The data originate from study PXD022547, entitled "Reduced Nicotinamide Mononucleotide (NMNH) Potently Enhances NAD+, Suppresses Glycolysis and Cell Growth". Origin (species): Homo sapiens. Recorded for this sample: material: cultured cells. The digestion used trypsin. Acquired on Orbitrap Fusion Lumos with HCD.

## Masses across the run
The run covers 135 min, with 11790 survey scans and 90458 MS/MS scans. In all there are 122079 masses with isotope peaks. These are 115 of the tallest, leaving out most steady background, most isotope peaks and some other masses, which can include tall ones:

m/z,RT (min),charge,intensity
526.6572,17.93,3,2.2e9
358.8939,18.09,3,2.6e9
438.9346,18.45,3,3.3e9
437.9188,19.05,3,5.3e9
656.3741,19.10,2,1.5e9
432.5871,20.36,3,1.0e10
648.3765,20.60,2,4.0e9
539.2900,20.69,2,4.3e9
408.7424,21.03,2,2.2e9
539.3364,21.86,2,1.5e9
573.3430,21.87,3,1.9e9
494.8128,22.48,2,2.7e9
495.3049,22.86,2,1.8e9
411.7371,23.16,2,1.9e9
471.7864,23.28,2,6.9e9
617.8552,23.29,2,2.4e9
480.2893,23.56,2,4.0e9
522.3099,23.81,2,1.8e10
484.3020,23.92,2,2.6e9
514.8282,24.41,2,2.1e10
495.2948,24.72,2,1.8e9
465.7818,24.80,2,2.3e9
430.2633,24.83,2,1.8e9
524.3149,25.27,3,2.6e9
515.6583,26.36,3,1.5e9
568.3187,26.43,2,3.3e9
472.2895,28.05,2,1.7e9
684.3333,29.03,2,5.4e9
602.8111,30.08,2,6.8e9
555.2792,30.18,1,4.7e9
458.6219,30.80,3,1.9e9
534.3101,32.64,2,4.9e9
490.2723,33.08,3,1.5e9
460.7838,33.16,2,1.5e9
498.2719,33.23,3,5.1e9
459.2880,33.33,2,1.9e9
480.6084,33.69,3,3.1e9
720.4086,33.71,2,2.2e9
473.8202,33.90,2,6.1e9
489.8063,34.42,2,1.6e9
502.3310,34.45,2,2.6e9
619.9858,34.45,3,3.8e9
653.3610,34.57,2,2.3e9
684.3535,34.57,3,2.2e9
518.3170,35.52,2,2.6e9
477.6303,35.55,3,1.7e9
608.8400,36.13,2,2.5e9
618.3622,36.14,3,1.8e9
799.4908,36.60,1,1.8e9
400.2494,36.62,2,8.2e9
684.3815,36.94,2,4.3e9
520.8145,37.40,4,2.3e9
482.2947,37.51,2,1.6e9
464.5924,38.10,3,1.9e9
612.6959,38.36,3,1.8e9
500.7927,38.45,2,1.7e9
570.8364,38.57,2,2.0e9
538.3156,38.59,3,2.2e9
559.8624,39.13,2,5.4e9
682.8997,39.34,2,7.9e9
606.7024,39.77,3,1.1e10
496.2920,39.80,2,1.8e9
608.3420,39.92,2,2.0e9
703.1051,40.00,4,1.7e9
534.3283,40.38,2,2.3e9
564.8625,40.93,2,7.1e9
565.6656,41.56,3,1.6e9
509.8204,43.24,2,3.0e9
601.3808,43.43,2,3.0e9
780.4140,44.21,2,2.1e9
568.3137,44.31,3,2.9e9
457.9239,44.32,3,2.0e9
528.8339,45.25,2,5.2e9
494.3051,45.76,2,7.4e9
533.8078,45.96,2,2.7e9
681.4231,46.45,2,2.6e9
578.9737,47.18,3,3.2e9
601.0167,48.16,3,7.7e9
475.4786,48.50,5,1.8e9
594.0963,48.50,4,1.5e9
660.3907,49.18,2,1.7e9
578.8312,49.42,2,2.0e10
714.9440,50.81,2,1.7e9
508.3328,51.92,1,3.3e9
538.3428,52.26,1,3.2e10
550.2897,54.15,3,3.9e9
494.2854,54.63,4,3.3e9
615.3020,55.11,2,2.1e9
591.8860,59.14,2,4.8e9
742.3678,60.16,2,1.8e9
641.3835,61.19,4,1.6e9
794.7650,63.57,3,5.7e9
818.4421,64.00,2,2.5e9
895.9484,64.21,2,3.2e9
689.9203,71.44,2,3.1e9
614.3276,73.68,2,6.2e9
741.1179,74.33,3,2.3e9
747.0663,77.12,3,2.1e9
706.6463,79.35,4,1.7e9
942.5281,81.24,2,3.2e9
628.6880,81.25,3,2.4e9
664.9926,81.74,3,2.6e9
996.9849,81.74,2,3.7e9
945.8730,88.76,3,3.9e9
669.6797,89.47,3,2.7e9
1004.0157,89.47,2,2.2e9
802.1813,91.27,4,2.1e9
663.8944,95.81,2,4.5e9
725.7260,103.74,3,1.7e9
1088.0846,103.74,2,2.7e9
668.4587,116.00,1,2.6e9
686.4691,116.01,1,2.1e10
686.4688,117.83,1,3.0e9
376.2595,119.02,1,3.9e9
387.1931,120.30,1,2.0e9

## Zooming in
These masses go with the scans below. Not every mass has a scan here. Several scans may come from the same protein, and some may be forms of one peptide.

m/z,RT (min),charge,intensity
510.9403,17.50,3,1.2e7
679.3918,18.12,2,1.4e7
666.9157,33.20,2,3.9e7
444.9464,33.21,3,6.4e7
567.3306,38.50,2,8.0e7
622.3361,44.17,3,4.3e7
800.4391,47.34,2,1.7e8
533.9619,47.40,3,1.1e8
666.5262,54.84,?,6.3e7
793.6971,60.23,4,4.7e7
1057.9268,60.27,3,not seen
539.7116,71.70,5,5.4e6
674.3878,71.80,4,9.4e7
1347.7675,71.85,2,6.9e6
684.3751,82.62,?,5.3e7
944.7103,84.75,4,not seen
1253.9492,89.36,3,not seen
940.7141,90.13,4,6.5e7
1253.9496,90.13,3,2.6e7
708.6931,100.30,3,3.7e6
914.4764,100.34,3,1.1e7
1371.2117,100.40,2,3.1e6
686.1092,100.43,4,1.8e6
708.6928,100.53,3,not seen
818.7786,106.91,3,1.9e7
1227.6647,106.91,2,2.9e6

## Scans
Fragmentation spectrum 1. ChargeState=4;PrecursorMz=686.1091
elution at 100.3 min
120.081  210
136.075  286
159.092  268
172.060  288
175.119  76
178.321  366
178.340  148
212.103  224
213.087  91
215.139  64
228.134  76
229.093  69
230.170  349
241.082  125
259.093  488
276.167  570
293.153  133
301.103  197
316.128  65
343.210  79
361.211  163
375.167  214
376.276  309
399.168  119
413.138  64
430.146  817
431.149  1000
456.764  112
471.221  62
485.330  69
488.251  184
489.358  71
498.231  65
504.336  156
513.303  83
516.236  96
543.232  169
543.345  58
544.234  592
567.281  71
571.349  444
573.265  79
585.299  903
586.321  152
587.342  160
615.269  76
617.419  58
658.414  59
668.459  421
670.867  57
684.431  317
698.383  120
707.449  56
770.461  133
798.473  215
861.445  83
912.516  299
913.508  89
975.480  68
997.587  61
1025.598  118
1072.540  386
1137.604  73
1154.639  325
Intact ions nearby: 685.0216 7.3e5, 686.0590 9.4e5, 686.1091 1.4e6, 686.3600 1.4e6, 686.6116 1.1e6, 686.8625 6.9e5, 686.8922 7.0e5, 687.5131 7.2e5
First choice: [TMT6plex]-MPIINNLEWETVPNYLPPDTR
Reliability: secure
Matched peaks: 585.299 is y5, 276.167 is y2, 571.349 is b3, 1072.540 is y9, 230.170 is whole tag, 1154.639 is b8, 684.431 is b4, 912.516 is b6, 136.075 is imm Y, 159.092 is imm W, 798.473 is b5, 375.167 is int PNY, 488.251 is y4, 361.211 is b1, 293.153 is y5^2+, 698.383 is y6, 1025.598 is b7, 861.445 is y7, 175.119 is y1, 975.480 is y8, 471.221 is y4-NH3

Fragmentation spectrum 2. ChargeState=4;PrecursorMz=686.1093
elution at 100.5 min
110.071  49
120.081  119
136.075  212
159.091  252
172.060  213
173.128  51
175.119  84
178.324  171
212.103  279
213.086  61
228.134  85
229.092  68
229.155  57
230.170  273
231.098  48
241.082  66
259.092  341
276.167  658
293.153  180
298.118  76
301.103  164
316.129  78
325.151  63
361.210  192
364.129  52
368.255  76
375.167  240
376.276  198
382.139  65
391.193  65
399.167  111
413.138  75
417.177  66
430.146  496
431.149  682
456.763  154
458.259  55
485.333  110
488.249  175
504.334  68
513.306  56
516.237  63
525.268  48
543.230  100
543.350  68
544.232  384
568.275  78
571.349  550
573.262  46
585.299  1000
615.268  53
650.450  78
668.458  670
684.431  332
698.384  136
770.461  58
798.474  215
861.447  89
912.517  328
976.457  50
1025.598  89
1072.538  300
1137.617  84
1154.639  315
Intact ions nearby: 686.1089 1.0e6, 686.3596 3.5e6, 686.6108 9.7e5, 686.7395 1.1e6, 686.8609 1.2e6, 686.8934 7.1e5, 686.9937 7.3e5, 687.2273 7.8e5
Same precursor as scan 1 and at about the same time. Recurring here: scan 1's y1, y2, y4, y5, y5^2+, y6, y7 and y9.
First choice: [TMT6plex]-MPIINNLEWETVPNYLPPDTR
Reliability: secure
Matched peaks: 585.299 is y5, 276.167 is y2, 571.349 is b3, 684.431 is b4, 912.517 is b6, 1154.639 is b8, 1072.538 is y9, 212.103 is int PN, 230.170 is whole tag, 159.091 is imm W, 375.167 is int PNY, 798.474 is b5, 136.075 is imm Y, 361.210 is b1, 293.153 is y5^2+, 488.249 is y4, 698.384 is y6, 399.167 is int WET-H2O, 861.447 is y7, 1025.598 is b7, 228.134 is int IN, 175.119 is y1, 1137.617 is b8-NH3, 316.129 is int EW, 568.275 is y5-NH3, 298.118 is int EW-H2O, 229.092 is int NN, 543.350 is a3, 417.177 is int WET, 391.193 is y3, 213.086 is int PD, 458.259 is b2, 231.098 is int ET

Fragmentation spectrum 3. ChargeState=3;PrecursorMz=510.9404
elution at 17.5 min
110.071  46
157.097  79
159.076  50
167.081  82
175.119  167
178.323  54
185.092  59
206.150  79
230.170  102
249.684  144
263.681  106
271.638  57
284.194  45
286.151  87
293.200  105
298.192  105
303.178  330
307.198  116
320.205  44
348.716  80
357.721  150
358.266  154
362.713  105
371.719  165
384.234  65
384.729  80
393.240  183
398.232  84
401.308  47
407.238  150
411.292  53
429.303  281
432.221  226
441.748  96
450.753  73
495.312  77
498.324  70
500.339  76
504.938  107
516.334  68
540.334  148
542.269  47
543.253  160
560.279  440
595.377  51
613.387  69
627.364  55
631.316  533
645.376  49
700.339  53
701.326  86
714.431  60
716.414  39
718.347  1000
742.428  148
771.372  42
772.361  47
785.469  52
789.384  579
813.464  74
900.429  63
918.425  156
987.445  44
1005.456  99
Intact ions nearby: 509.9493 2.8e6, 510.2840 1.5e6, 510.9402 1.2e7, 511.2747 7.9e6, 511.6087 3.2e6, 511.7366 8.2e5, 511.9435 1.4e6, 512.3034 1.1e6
First choice: [TMT6plex]-KAPSEASAQEQR
Reliability: probable
Runners-up: K[TMT6plex]APSEASAQEQR, outside chance
Positional isomers that this scan does not fully resolve.
Matched peaks (top candidate): 718.347 is y6, 789.384 is y7, 631.316 is y5, 560.279 is y4, 303.178 is y2, 429.303 is b2, 432.221 is y3, 175.119 is y1, 371.719 is b5^2+, 543.253 is y4-NH3, 918.425 is y8, 358.266 is b1, 407.238 is b6^2+, 742.428 is b5, 307.198 is b4^2+, 504.938 is precursor-H2O^3+, 263.681 is b3^2+, 298.192 is b4-H2O^2+, 362.713 is b5-H2O^2+, 230.170 is whole tag, 1005.456 is y9, 441.748 is b7-H2O^2+, 286.151 is y2-NH3, 701.326 is y6-NH3, 398.232 is b6-H2O^2+, 167.081 is int PS-H2O, 206.150 is b2-H2O^2+, 157.097 is int PS-CO, 813.464 is b6, 450.753 is b7^2+, 613.387 is b4, 714.431 is a5, 185.092 is int PS, 271.638 is y4-H2O^2+, 700.339 is y6-H2O, 411.292 is b2-H2O, 785.469 is a6, 595.377 is b4-H2O, 159.076 is int AS, 772.361 is y7-NH3, 401.308 is a2, 542.269 is y4-H2O, 987.445 is y9-H2O, 771.372 is y7-H2O

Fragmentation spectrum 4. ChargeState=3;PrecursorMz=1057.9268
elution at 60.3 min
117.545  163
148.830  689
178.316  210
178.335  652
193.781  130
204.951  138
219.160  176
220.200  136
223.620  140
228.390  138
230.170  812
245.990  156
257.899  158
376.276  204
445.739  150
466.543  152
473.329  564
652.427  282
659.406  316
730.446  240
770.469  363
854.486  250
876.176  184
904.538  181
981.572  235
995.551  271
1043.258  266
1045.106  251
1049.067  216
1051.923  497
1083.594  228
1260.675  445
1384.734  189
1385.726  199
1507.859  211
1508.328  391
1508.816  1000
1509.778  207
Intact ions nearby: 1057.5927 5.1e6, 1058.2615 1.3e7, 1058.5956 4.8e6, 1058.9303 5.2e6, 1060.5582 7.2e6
First choice: [TMT6plex]-TSEK[TMT6plex]LGEWNEK[TMT6plex]VTQSDLYK[TMT6plex]
Reliability: probable
Matched peaks: 230.170 is whole tag, 1051.923 is precursor-H2O^3+, 1260.675 is b16^2+, 770.469 is y9^2+, 652.427 is y3, 995.551 is b11^2+, 1045.106 is b12^2+, 854.486 is y5, 1083.594 is y7, 376.276 is y1, 904.538 is b4

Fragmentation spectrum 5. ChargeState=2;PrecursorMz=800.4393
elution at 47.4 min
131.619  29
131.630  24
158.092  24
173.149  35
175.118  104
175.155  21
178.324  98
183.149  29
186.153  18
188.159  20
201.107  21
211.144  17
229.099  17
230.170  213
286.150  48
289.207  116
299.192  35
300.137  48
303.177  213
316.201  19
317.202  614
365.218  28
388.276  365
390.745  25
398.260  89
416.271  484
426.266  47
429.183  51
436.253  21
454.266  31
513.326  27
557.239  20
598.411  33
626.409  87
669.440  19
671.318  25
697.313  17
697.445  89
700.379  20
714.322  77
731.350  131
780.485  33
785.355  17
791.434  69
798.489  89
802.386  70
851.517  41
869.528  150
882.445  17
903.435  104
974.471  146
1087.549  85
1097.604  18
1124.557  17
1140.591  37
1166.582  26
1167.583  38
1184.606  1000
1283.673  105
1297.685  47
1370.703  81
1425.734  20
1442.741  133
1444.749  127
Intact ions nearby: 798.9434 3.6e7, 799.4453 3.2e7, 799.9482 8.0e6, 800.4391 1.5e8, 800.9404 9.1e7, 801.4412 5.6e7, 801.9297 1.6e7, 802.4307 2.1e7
First choice: [TMT6plex]-SVPLATAPMAEQR
Reliability: secure
Matched peaks: 1184.606 is y11, 317.202 is b1, 416.271 is b2, 388.276 is a2, 303.177 is y2, 230.170 is whole tag, 869.528 is b7, 974.471 is y9, 731.350 is y6, 289.207 is a1, 1283.673 is y12, 903.435 is y8, 175.118 is y1, 398.260 is b2-H2O, 697.445 is b5, 798.489 is b6, 626.409 is b4, 1087.549 is y10, 714.322 is y6-NH3, 802.386 is y7, 791.434 is precursor-H2O^2+, 429.183 is int PMAE, 300.137 is int APM, 286.150 is y2-NH3, 1297.685 is b11, 851.517 is b7-H2O, 1167.583 is y11-NH3, 598.411 is a4, 780.485 is b6-H2O, 454.266 is int PLATA, 183.149 is int PL-CO, 513.326 is b3, 1166.582 is y11-H2O, 158.092 is y1-NH3, 201.107 is int PM-CO, 557.239 is int PMAEQ, 229.099 is int PM, 211.144 is int PL, 785.355 is y7-NH3

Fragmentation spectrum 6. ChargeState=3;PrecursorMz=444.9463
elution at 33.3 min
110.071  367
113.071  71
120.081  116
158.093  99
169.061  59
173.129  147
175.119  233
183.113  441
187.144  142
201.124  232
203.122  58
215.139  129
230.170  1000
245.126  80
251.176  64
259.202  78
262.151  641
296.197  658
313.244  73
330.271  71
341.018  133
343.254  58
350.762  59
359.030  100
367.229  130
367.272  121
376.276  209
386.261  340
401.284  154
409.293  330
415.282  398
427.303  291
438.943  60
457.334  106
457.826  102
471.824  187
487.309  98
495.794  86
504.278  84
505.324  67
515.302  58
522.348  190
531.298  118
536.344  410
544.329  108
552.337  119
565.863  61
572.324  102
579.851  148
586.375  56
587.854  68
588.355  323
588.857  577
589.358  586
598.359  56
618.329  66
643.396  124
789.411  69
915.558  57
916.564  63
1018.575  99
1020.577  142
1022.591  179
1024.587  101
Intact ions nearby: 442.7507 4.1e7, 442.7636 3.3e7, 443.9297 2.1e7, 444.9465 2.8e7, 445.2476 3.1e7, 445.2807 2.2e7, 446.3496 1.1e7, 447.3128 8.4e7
First choice: [TMT6plex]-LK[TMT6plex]ELESR
Reliability: probable
Matched peaks: 230.170 is whole tag, 262.151 is y2, 536.344 is b5^2+, 415.282 is b3^2+, 175.119 is y1, 471.824 is b4^2+, 158.093 is y1-NH3, 495.794 is y6^2+, 504.278 is y4, 245.126 is y2-NH3, 438.943 is precursor-H2O^3+, 350.762 is b2^2+, 343.254 is b1

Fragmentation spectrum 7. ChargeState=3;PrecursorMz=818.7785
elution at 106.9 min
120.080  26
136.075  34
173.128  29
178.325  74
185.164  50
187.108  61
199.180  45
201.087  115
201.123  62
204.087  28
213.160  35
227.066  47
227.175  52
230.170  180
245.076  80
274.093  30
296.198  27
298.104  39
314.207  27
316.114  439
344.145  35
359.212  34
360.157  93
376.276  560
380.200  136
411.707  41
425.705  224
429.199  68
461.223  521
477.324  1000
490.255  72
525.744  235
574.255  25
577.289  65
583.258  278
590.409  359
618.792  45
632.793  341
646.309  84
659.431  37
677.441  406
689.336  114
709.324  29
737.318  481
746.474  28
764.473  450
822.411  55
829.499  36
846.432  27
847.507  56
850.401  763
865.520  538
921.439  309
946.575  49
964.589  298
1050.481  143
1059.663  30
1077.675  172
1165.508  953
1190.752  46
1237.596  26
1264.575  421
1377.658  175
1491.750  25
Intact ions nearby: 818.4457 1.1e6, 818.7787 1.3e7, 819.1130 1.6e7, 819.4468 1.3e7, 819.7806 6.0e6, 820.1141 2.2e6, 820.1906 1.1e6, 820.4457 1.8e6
First choice: [TMT6plex]-EMSC[Carbamidomethyl]IAEDVIIVTSSLTK[TMT6plex]
Reliability: secure
Matched peaks: 477.324 is y2, 1165.508 is b8, 850.401 is b5, 376.276 is y1, 865.520 is y6, 737.318 is b4, 764.473 is y5, 316.114 is int AED, 1264.575 is b9, 677.441 is y4, 590.409 is y3, 921.439 is b6, 964.589 is y7, 230.170 is whole tag, 1377.658 is b10, 1077.675 is y8, 1050.481 is b7, 201.087 is int AE, 245.076 is int ED, 490.255 is b2, 429.199 is int IAED, 577.289 is b3, 201.123 is int VT, 847.507 is y6-H2O, 822.411 is a5, 227.175 is int II, 185.164 is int VI-CO, 946.575 is y7-H2O, 227.066 is int ED-H2O, 1190.752 is y9, 199.180 is int II-CO, 298.104 is int AED-H2O, 659.431 is y4-H2O, 344.145 is int EDV, 213.160 is int VI, 359.212 is b1, 1059.663 is y8-H2O, 709.324 is a4, 173.128 is int VT-CO, 314.207 is int IVT, 296.198 is int IVT-H2O

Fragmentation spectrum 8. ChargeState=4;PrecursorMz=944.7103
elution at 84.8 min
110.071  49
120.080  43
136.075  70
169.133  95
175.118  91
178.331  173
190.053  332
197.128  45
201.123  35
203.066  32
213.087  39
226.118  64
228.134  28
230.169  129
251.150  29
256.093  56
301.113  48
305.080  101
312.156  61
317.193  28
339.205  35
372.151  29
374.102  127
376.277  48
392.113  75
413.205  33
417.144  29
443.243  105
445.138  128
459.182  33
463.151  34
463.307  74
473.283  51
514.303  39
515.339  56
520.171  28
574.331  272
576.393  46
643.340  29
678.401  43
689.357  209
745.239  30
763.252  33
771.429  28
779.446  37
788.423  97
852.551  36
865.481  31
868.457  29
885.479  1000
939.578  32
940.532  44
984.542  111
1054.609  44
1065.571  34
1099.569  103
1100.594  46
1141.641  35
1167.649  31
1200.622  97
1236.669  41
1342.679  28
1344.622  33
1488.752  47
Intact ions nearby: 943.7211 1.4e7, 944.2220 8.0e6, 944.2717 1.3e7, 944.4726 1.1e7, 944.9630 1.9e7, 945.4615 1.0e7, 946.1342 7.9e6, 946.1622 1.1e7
First choice: [Acetyl]-M[Oxidation]DSAGQDINLNSPNK[TMT6plex]GLLSDSMTDVPVDTGVAAR
Reliability: secure
Matched peaks: 885.479 is y9, 190.053 is b1, 574.331 is y6, 689.357 is y7, 230.169 is whole tag, 445.138 is b4-H2O, 374.102 is b3-H2O, 984.542 is y10, 443.243 is y9^2+, 1099.569 is y11, 305.080 is b2, 1200.622 is y12, 788.423 is y8, 169.133 is int VP-CO, 175.118 is y1, 392.113 is b3, 312.156 is int DVP, 473.283 is y5, 301.113 is int GQD, 197.128 is int VP, 852.551 is int PNK[TMT6plex]GLL, 201.123 is int LS, 463.151 is b4, 763.252 is b7, 413.205 is int TDVP, 203.066 is int DS, 745.239 is b7-H2O, 868.457 is y9-NH3, 372.151 is int AGQD, 317.193 is y3, 520.171 is b5, 228.134 is int IN

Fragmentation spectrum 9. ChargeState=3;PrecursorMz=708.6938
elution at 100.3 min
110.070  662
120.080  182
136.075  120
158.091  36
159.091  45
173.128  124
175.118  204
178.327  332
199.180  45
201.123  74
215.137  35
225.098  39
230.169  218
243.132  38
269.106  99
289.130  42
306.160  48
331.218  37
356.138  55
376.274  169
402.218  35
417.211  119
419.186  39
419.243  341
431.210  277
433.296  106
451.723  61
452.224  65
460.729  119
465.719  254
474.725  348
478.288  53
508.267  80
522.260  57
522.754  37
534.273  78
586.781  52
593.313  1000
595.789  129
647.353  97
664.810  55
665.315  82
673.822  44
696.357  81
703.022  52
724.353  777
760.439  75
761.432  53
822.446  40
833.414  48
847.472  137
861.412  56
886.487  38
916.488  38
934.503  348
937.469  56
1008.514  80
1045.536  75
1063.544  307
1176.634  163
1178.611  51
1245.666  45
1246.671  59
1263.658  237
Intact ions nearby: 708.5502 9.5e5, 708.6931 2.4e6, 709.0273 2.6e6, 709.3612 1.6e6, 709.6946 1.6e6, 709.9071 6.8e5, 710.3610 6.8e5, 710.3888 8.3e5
First choice: [TMT6plex]-TFDMHSLESSLIDIMR
Reliability: secure
Matched peaks: 593.313 is b3, 724.353 is b4, 110.070 is imm H, 474.725 is b6^2+, 934.503 is y8, 419.243 is y3, 1063.544 is y9, 431.210 is b5^2+, 465.719 is b6-H2O^2+, 1263.658 is y11, 230.169 is whole tag, 175.118 is y1, 120.080 is imm F, 1176.634 is y10, 847.472 is y7, 595.789 is b8^2+, 173.128 is int SL-CO, 269.106 is int MH, 647.353 is y5, 696.357 is a4, 534.273 is y4, 1045.536 is y9-H2O, 760.439 is y6, 201.123 is int SL, 522.260 is b7-H2O^2+, 861.412 is b5, 356.138 is int MHS, 478.288 is b2, 586.781 is b8-H2O^2+, 703.022 is precursor-NH3^3+, 833.414 is a5, 306.160 is y2, 673.822 is b10-H2O^2+, 289.130 is y2-NH3, 225.098 is int HS, 916.488 is y8-H2O, 243.132 is int LE, 331.218 is b1, 158.091 is y1-NH3, 215.137 is int LE-CO, 402.218 is y3-NH3

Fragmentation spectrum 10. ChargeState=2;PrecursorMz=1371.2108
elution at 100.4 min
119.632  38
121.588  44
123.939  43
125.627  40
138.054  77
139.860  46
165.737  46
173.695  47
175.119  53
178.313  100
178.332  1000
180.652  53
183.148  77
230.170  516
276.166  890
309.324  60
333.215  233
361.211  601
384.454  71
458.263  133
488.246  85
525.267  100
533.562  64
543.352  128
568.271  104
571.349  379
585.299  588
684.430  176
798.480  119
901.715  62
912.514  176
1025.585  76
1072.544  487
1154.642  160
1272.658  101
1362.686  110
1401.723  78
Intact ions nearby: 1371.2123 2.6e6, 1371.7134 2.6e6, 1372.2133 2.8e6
Same neutral mass as scan 1, in a different charge state and at about the same time. Shared peaks include scan 1's b5, b6, b8, y1, y2, y4, y5 and y9.
First choice: [TMT6plex]-MPIINNLEWETVPNYLPPDTR
Reliability: secure
Matched peaks: 276.166 is y2, 361.211 is b1, 585.299 is y5, 230.170 is whole tag, 1072.544 is y9, 571.349 is b3, 333.215 is a1, 684.430 is b4, 912.514 is b6, 1154.642 is b8, 458.263 is b2, 543.352 is a3, 798.480 is b5, 568.271 is y5-NH3, 1272.658 is y11, 488.246 is y4, 175.119 is y1

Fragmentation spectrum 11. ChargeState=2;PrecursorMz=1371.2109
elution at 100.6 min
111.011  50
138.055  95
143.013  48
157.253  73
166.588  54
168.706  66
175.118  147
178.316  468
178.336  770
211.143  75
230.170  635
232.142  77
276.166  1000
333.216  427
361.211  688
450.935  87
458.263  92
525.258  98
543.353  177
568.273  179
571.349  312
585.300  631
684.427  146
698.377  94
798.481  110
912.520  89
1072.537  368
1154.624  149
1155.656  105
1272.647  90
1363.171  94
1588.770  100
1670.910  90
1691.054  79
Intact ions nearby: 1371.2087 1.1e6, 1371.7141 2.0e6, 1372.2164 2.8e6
Same neutral mass as scan 1, at another charge and at about the same time. Shared peaks include scan 1's b5, b6, b8, y1, y2, y5, y6 and y9.
First choice: [TMT6plex]-MPIINNLEWETVPNYLPPDTR
Reliability: secure
Matched peaks: 276.166 is y2, 361.211 is b1, 230.170 is whole tag, 585.300 is y5, 333.216 is a1, 1072.537 is y9, 571.349 is b3, 568.273 is y5-NH3, 543.353 is a3, 1154.624 is b8, 175.118 is y1, 684.427 is b4, 798.481 is b5, 698.377 is y6, 458.263 is b2, 1272.647 is y11, 912.520 is b6, 211.143 is int PI

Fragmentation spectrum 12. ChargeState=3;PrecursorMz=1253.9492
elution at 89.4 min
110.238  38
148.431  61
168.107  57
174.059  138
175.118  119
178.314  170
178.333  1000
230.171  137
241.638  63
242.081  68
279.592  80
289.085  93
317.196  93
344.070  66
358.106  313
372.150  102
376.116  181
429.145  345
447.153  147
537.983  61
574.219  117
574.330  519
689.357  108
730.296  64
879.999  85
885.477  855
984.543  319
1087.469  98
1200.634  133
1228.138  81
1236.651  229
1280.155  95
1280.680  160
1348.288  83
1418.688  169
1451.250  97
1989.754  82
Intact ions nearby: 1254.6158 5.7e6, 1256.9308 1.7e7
Relative to scan 8, the neutral mass is about 15.99 Da lighter. Shared peaks include that scan's y1, y3, y6, y7, y9, y10 and y12. Moved by the same mass: scan 8's b2 to 289.085.
First choice: [Acetyl]-MDSAGQDINLNSPNK[TMT6plex]GLLSDSMTDVPVDTGVAAR
Reliability: probable
Matched peaks: 885.477 is y9, 574.330 is y6, 429.145 is b4-H2O, 984.543 is y10, 358.106 is b3-H2O, 1236.651 is y22^2+, 376.116 is b3, 1418.688 is y14, 447.153 is b4, 174.059 is b1, 230.171 is whole tag, 1200.634 is y12, 175.118 is y1, 689.357 is y7, 372.150 is int AGQD, 1087.469 is b10, 1280.155 is y23^2+, 317.196 is y3, 289.085 is b2, 1228.138 is y22-NH3^2+

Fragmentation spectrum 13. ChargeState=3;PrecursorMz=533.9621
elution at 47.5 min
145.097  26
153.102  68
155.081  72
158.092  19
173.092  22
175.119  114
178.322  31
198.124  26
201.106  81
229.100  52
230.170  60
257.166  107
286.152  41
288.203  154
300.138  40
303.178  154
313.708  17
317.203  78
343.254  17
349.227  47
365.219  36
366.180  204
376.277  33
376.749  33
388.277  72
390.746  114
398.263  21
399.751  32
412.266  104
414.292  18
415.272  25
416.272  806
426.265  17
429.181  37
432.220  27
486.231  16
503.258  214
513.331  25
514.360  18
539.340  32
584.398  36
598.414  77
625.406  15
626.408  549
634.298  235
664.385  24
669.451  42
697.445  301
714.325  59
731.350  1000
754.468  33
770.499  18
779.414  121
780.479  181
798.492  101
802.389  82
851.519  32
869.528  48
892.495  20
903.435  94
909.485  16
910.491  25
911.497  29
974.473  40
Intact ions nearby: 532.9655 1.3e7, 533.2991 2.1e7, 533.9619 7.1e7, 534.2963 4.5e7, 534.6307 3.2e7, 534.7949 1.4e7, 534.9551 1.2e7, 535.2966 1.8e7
Same neutral mass as scan 5, in a different charge state and at about the same time. The peaks in common include that scan's b6, b7, y1, y2, y6, y7, y8 and y9.
First choice: [TMT6plex]-SVPLATAPMAEQR
Reliability: secure
Matched peaks: 731.350 is y6, 416.272 is b2, 626.408 is b4, 697.445 is b5, 634.298 is y5, 503.258 is y4, 366.180 is y6^2+, 780.479 is b6-H2O, 303.178 is y2, 175.119 is y1, 798.492 is b6, 903.435 is y8, 802.389 is y7, 201.106 is int PM-CO, 317.203 is b1, 598.414 is a4, 155.081 is int AT-H2O, 388.277 is a2, 230.170 is whole tag, 714.325 is y6-NH3, 229.100 is int PM, 869.528 is b7, 669.451 is a5, 286.152 is y2-NH3, 300.138 is int APM, 974.473 is y9, 429.181 is int PMAE, 851.519 is b7-H2O, 432.220 is y3, 145.097 is int AT-CO, 173.092 is int AT, 398.263 is b2-H2O, 158.092 is y1-NH3, 770.499 is a6, 486.231 is y4-NH3

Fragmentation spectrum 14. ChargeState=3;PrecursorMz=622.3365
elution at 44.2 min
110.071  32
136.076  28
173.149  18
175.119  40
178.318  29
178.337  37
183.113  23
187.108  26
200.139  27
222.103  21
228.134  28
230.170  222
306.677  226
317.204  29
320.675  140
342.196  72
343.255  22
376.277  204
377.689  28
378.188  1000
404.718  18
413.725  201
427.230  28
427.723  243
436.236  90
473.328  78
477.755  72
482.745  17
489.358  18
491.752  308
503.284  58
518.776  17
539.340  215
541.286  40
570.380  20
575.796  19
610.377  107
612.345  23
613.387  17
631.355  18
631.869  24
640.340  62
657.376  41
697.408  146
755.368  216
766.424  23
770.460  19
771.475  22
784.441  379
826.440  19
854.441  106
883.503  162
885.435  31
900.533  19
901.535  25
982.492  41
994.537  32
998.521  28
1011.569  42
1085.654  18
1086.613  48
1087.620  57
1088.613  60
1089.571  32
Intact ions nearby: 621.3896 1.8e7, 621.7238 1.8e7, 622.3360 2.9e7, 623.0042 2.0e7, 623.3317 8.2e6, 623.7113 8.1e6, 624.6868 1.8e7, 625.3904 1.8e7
First choice: [TMT6plex]-SWHDVQVSSAYK[TMT6plex]
Reliability: secure
Matched peaks: 378.188 is b4^2+, 784.441 is y5, 491.752 is b6^2+, 427.723 is b5^2+, 230.170 is whole tag, 755.368 is b4, 539.340 is y2, 376.277 is y1, 883.503 is y6, 697.408 is y4, 320.675 is b3^2+, 610.377 is y3, 854.441 is b5, 640.340 is b3, 503.284 is b2, 1011.569 is y7, 982.492 is b6, 541.286 is b7^2+, 110.071 is imm H, 994.537 is y7-NH3, 317.204 is b1, 136.076 is imm Y, 228.134 is int VQ, 200.139 is int VQ-CO, 187.108 is int VS, 766.424 is y5-H2O, 612.345 is a3, 826.440 is a5, 575.796 is b8-H2O^2+, 482.745 is b6-H2O^2+

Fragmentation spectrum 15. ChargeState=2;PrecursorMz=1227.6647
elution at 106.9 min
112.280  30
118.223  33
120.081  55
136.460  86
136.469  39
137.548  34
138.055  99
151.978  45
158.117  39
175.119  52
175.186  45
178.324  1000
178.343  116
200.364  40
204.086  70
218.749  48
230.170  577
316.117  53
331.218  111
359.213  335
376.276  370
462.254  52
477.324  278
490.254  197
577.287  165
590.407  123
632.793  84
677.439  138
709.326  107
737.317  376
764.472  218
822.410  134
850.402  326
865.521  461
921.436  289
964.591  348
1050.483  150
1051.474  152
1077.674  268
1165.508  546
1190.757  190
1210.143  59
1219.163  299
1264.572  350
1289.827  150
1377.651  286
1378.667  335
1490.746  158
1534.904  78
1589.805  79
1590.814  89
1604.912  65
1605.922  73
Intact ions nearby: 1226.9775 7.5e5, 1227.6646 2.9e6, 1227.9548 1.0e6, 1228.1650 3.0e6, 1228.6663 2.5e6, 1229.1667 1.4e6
Same neutral mass as scan 7, at another charge and at about the same time. The peaks in common include that scan's y2, y3, y4, y5, y6, y7, y8 and y9.
First choice: [TMT6plex]-EMSC[Carbamidomethyl]IAEDVIIVTSSLTK[TMT6plex]
Reliability: secure
Matched peaks: 230.170 is whole tag, 1165.508 is b8, 865.521 is y6, 737.317 is b4, 376.276 is y1, 1264.572 is b9, 964.591 is y7, 359.213 is b1, 850.402 is b5, 1219.163 is precursor-NH3^2+, 921.436 is b6, 1377.651 is b10, 477.324 is y2, 1077.674 is y8, 764.472 is y5, 490.254 is b2, 1190.757 is y9, 577.287 is b3, 1490.746 is b11, 1050.483 is b7, 1289.827 is y10, 677.439 is y4, 822.410 is a5, 590.407 is y3, 331.218 is a1, 709.326 is a4, 1590.814 is b12 iso1, 1589.805 is b12, 316.117 is int AED, 462.254 is a2

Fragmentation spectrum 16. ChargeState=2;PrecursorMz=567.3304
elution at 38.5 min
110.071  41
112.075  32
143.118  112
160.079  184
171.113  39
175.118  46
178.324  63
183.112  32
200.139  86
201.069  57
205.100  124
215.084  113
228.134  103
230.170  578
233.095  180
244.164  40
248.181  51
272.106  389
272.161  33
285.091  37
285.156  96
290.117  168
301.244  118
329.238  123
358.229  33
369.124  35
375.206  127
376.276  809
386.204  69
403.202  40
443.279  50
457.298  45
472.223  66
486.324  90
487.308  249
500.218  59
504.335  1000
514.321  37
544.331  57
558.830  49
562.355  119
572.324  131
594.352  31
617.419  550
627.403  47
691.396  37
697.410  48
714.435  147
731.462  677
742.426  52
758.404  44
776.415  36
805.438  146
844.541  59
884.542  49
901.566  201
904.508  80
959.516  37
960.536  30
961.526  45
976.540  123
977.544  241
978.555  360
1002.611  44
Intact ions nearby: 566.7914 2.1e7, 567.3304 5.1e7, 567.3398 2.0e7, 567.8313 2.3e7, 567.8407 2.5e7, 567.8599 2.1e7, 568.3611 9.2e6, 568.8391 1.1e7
First choice: MTGLNLQK[TMT6plex]
Reliability: secure
Matched peaks: 504.335 is y2, 376.276 is y1, 731.462 is y4, 230.170 is whole tag, 617.419 is y3, 272.106 is b3-H2O, 487.308 is y2-NH3, 901.566 is y6, 233.095 is b2, 290.117 is b3, 714.435 is y4-NH3, 375.206 is a4, 205.100 is a2, 215.084 is b2-H2O, 143.118 is int GL-CO, 228.134 is int LN, 285.156 is int GLN, 486.324 is y2-H2O, 200.139 is int LN-CO, 386.204 is int TGLN, 500.218 is b5-NH3, 844.541 is y5, 884.542 is y6-NH3, 1002.611 is y7, 403.202 is b4, 171.113 is int GL, 272.161 is int TGL

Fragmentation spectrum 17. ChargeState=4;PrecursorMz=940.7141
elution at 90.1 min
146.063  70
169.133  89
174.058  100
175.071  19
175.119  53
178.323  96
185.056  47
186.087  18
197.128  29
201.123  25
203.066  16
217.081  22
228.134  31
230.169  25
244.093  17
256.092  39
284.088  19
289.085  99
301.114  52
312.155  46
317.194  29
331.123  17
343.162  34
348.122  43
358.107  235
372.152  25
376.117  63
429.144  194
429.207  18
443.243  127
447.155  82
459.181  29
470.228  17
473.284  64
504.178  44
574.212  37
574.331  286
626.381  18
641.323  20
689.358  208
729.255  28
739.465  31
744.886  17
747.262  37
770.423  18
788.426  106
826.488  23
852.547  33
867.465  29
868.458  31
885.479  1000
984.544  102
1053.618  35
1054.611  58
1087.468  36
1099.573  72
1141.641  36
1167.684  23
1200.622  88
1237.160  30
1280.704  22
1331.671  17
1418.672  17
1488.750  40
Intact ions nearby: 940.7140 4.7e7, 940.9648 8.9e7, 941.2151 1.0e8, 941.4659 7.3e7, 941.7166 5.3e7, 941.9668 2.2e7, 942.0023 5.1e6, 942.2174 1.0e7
Same neutral mass as scan 12, at another charge. Shared peaks include that scan's b10, y1, y3, y6, y7, y9, y10 and y12.
First choice: [Acetyl]-MDSAGQDINLNSPNK[TMT6plex]GLLSDSMTDVPVDTGVAAR
Reliability: secure
Matched peaks: 885.479 is y9, 574.331 is y6, 358.107 is b3-H2O, 689.358 is y7, 429.144 is b4-H2O, 443.243 is y9^2+, 788.426 is y8, 984.544 is y10, 174.058 is b1, 289.085 is b2, 169.133 is int VP-CO, 1200.622 is y12, 447.155 is b4, 1099.573 is y11, 146.063 is a1, 473.284 is y5, 376.117 is b3, 175.119 is y1, 301.114 is int GQD, 185.056 is int DS-H2O, 312.155 is int DVP, 504.178 is b5, 348.122 is a3, 747.262 is b7, 1087.468 is b10, 343.162 is int DIN, 852.547 is int PNK[TMT6plex]GLL, 868.458 is y9-NH3, 739.465 is int PNK[TMT6plex]GL, 228.134 is int IN, 197.128 is int VP, 317.194 is y3, 867.465 is y9-H2O, 729.255 is b7-H2O, 230.169 is whole tag, 372.152 is int AGQD, 201.123 is int LS, 217.081 is int TD, 175.071 is int DS-CO, 186.087 is int GQ, 429.207 is int NLNS, 770.423 is y8-H2O, 626.381 is int PNK[TMT6plex]G, 1331.671 is y13, 331.123 is int DSAG, 244.093 is int QD, 203.066 is int DS

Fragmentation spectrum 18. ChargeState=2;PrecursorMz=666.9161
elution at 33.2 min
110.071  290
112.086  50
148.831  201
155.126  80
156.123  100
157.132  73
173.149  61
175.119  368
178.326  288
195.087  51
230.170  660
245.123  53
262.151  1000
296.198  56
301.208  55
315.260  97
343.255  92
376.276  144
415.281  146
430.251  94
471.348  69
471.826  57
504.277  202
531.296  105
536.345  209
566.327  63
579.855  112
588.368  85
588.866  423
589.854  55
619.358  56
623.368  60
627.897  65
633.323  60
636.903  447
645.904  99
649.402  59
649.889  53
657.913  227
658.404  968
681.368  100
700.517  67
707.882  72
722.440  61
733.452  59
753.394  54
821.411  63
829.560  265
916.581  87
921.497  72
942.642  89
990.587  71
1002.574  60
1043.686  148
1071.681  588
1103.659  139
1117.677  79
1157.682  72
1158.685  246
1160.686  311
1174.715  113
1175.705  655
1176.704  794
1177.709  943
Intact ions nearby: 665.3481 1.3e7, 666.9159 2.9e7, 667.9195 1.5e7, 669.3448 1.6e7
Same neutral mass as scan 6, in a different charge state and at about the same time. Shared peaks include scan 6's b1, b4^2+, b5^2+, y1, y2 and y4.
First choice: [TMT6plex]-LK[TMT6plex]ELESR
Reliability: probable
Matched peaks: 262.151 is y2, 658.404 is precursor-NH3^2+, 230.170 is whole tag, 1071.681 is b5, 175.119 is y1, 829.560 is b3, 657.913 is precursor-H2O^2+, 536.345 is b5^2+, 504.277 is y4, 1043.686 is a5, 579.855 is b6^2+, 315.260 is a1, 343.255 is b1, 942.642 is b4, 990.587 is y6, 700.517 is b2, 633.323 is y5, 471.826 is b4^2+, 245.123 is y2-NH3, 112.086 is imm R-NH3

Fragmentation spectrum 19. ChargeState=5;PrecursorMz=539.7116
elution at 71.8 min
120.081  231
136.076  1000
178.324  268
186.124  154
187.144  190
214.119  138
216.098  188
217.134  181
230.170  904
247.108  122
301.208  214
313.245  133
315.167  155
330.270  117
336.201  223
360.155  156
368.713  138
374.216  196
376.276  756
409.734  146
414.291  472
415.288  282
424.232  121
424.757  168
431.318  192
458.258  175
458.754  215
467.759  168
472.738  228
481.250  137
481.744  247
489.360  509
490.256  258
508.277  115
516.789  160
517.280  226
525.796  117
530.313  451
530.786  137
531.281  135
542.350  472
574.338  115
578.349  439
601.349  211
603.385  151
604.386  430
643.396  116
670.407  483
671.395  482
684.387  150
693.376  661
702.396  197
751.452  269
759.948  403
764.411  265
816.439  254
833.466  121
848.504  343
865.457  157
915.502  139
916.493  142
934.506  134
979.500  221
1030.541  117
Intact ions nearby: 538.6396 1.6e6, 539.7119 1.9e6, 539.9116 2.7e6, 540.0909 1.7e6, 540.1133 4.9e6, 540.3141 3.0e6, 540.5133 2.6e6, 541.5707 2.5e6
First choice: [TMT6plex]-ALQQYTLEPSEK[TMT6plex]PFDLK[TMT6plex]
Reliability: secure
Matched peaks: 136.076 is imm Y, 230.170 is whole tag, 376.276 is y1, 489.360 is y2, 670.407 is b4, 671.395 is int PSEK[TMT6plex], 414.291 is b2, 542.350 is b3, 604.386 is y3, 759.948 is y9^2+, 848.504 is y5, 751.452 is y4, 816.439 is b5-NH3, 120.081 is imm F, 301.208 is b1, 424.757 is y5^2+, 360.155 is int PFD, 603.385 is y6^2+, 915.502 is b12-NH3^2+, 934.506 is b6, 833.466 is b5, 574.338 is int SEK[TMT6plex]

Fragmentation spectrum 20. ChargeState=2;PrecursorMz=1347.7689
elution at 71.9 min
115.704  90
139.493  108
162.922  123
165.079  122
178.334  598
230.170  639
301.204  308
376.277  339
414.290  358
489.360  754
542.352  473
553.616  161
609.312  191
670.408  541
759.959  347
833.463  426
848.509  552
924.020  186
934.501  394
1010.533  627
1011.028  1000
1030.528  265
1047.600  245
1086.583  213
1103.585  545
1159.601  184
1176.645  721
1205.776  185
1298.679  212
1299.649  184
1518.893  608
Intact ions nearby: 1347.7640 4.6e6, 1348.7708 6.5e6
The same neutral mass as scan 19, at another charge and at about the same time. The peaks in common include that scan's b2, b3, b4, b5, y1, y2, y5 and y9^2+.
First choice: [TMT6plex]-ALQQYTLEPSEK[TMT6plex]PFDLK[TMT6plex]
Reliability: secure
Matched peaks: 489.360 is y2, 1176.645 is b8, 230.170 is whole tag, 1518.893 is y9, 848.509 is y5, 1103.585 is b15^2+, 670.408 is b4, 542.352 is b3, 833.463 is b5, 414.290 is b2, 759.959 is y9^2+, 376.277 is y1, 301.204 is b1, 1047.600 is b7, 924.020 is b12^2+, 1205.776 is y6, 1159.601 is b8-NH3

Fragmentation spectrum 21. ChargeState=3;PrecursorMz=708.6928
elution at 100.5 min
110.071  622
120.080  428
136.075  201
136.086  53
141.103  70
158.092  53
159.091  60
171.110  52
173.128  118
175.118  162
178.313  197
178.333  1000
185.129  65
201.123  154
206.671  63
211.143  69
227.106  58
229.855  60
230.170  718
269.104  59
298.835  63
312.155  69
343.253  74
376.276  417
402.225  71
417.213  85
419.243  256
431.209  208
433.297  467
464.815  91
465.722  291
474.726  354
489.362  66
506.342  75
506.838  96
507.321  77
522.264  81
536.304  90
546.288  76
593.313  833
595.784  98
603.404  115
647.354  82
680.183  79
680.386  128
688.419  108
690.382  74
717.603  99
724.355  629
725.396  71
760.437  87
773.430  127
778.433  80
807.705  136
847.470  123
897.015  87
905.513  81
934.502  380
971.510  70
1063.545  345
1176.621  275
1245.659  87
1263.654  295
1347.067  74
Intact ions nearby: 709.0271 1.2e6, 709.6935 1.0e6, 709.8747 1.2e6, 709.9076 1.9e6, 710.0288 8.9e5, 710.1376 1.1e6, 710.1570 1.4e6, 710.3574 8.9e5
The same precursor as scan 9 and at about the same time. The peaks in common include scan 9's y3, y5, y6, y7, y8, y9, y10 and y11.
First choice: [TMT6plex]-TFDMHSLESSLIDIMR
Reliability: secure
Matched peaks: 593.313 is b3, 230.170 is whole tag, 724.355 is b4, 110.071 is imm H, 120.080 is imm F, 934.502 is y8, 474.726 is b6^2+, 1063.545 is y9, 1263.654 is y11, 465.722 is b6-H2O^2+, 1176.621 is y10, 419.243 is y3, 431.209 is b5^2+, 175.118 is y1, 201.123 is int SL, 847.470 is y7, 173.128 is int SL-CO, 595.784 is b8^2+, 1245.659 is y11-H2O, 760.437 is y6, 647.354 is y5, 522.264 is b7-H2O^2+, 269.104 is int MH, 158.092 is y1-NH3

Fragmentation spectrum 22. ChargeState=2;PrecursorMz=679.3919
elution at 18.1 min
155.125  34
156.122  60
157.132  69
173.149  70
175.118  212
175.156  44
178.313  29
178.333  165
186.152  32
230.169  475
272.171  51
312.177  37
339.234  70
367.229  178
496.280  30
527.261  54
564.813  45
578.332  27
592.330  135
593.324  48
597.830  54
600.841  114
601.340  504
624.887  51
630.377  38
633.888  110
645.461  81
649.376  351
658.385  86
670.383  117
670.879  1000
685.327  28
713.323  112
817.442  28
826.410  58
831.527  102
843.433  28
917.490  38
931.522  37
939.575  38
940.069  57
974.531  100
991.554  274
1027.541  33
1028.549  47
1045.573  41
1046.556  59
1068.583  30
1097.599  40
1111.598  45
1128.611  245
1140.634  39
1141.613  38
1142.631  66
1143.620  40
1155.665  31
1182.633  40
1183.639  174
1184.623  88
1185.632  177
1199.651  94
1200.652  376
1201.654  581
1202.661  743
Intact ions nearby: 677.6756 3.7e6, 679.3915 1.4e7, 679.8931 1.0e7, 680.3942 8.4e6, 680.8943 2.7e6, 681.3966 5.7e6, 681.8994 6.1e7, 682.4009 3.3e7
First choice: [TMT6plex]-HC[Carbamidomethyl]GELK[TMT6plex]R
Reliability: secure
Matched peaks: 670.879 is precursor-NH3^2+, 230.169 is whole tag, 991.554 is y6, 175.118 is y1, 367.229 is b1, 592.330 is b6^2+, 670.383 is precursor-H2O^2+, 713.323 is b4, 831.527 is y5, 974.531 is y6-NH3, 645.461 is y3, 339.234 is a1, 826.410 is b5, 527.261 is b2, 496.280 is y6^2+, 685.327 is a4

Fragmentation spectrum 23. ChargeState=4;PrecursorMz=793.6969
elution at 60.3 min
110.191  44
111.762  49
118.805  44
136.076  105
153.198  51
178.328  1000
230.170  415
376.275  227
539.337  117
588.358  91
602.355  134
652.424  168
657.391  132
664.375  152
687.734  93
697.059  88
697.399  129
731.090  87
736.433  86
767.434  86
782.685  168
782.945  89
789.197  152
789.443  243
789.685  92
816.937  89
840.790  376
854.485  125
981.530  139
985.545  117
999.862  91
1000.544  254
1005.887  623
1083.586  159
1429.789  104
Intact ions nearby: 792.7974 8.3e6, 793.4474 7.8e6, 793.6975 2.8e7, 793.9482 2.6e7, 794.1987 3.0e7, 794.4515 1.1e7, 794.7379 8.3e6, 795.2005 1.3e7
Same neutral mass as scan 4, at another charge and at about the same time. Recurring here: scan 4's y1, y3, y5 and y7.
First choice: [TMT6plex]-TSEK[TMT6plex]LGEWNEK[TMT6plex]VTQSDLYK[TMT6plex]
Reliability: probable
Matched peaks: 230.170 is whole tag, 840.790 is b16^3+, 789.443 is precursor-NH3^4+, 376.275 is y1, 652.424 is y3, 1083.586 is y7, 789.197 is precursor-H2O^4+, 602.355 is b7^2+, 697.399 is b12^3+ iso1, 854.485 is y5, 539.337 is y2, 136.076 is imm Y, 816.937 is b10^2+, 697.059 is b12^3+

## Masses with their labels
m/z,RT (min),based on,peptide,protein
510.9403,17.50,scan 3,[TMT6plex]-KAPSEASAQEQR (site uncertain),MRM3
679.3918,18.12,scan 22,[TMT6plex]-HC[Carbamidomethyl]GELK[TMT6plex]R,TPD52L2
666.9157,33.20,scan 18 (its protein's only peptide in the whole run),[TMT6plex]-LK[TMT6plex]ELESR,METTL5 (rests on one peptide)
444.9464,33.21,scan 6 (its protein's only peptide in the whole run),[TMT6plex]-LK[TMT6plex]ELESR,METTL5 (rests on one peptide)
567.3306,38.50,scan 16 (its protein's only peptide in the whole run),MTGLNLQK[TMT6plex],MRPS22 (rests on one peptide)
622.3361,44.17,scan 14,[TMT6plex]-SWHDVQVSSAYK[TMT6plex],a variant or close relative of TPD52L2
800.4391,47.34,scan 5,[TMT6plex]-SVPLATAPMAEQR,COPG1
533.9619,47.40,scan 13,[TMT6plex]-SVPLATAPMAEQR,COPG1
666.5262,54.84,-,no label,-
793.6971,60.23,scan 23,[TMT6plex]-TSEK[TMT6plex]LGEWNEK[TMT6plex]VTQSDLYK[TMT6plex],TPD52L2
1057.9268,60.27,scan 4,[TMT6plex]-TSEK[TMT6plex]LGEWNEK[TMT6plex]VTQSDLYK[TMT6plex],TPD52L2
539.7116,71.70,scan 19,[TMT6plex]-ALQQYTLEPSEK[TMT6plex]PFDLK[TMT6plex],COPG1
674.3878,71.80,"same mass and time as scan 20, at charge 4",[TMT6plex]-ALQQYTLEPSEK[TMT6plex]PFDLK[TMT6plex],COPG1
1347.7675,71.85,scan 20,[TMT6plex]-ALQQYTLEPSEK[TMT6plex]PFDLK[TMT6plex],COPG1
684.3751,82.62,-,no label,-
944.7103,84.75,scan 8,[Acetyl]-M[Oxidation]DSAGQDINLNSPNK[TMT6plex]GLLSDSMTDVPVDTGVAAR,TPD52L2
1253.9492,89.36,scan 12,[Acetyl]-MDSAGQDINLNSPNK[TMT6plex]GLLSDSMTDVPVDTGVAAR,TPD52L2
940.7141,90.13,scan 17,[Acetyl]-MDSAGQDINLNSPNK[TMT6plex]GLLSDSMTDVPVDTGVAAR,TPD52L2
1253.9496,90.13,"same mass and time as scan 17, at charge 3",[Acetyl]-MDSAGQDINLNSPNK[TMT6plex]GLLSDSMTDVPVDTGVAAR,TPD52L2
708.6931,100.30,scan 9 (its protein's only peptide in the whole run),[TMT6plex]-TFDMHSLESSLIDIMR,CPEB4 (rests on one peptide)
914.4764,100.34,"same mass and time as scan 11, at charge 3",[TMT6plex]-MPIINNLEWETVPNYLPPDTR,MRM3
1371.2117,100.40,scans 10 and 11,[TMT6plex]-MPIINNLEWETVPNYLPPDTR,MRM3
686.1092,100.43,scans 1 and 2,[TMT6plex]-MPIINNLEWETVPNYLPPDTR,MRM3
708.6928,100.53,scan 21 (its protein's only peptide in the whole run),[TMT6plex]-TFDMHSLESSLIDIMR,CPEB4 (rests on one peptide)
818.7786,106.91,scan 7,[TMT6plex]-EMSC[Carbamidomethyl]IAEDVIIVTSSLTK[TMT6plex],COPG1
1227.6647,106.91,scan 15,[TMT6plex]-EMSC[Carbamidomethyl]IAEDVIIVTSSLTK[TMT6plex],COPG1

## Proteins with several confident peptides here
- Scans 1, 2, 3, 10 and 11: 2 peptides of rRNA methyltransferase 3, mitochondrial (MRM3, Q9HC36). These scans cover residues 60-71 and 263-283 of its 420 residues.
- Scans 4, 8, 12, 14, 17, 22 and 23: 4 peptides of Tumor protein D54 (TPD52L2, O43399) or of its close relatives.
- Scans 5, 7, 13, 15, 19 and 20: 3 peptides of Coatomer subunit gamma-1 (COPG1, Q9Y678). These scans cover residues 94-111 and 561-590 of its 874 residues.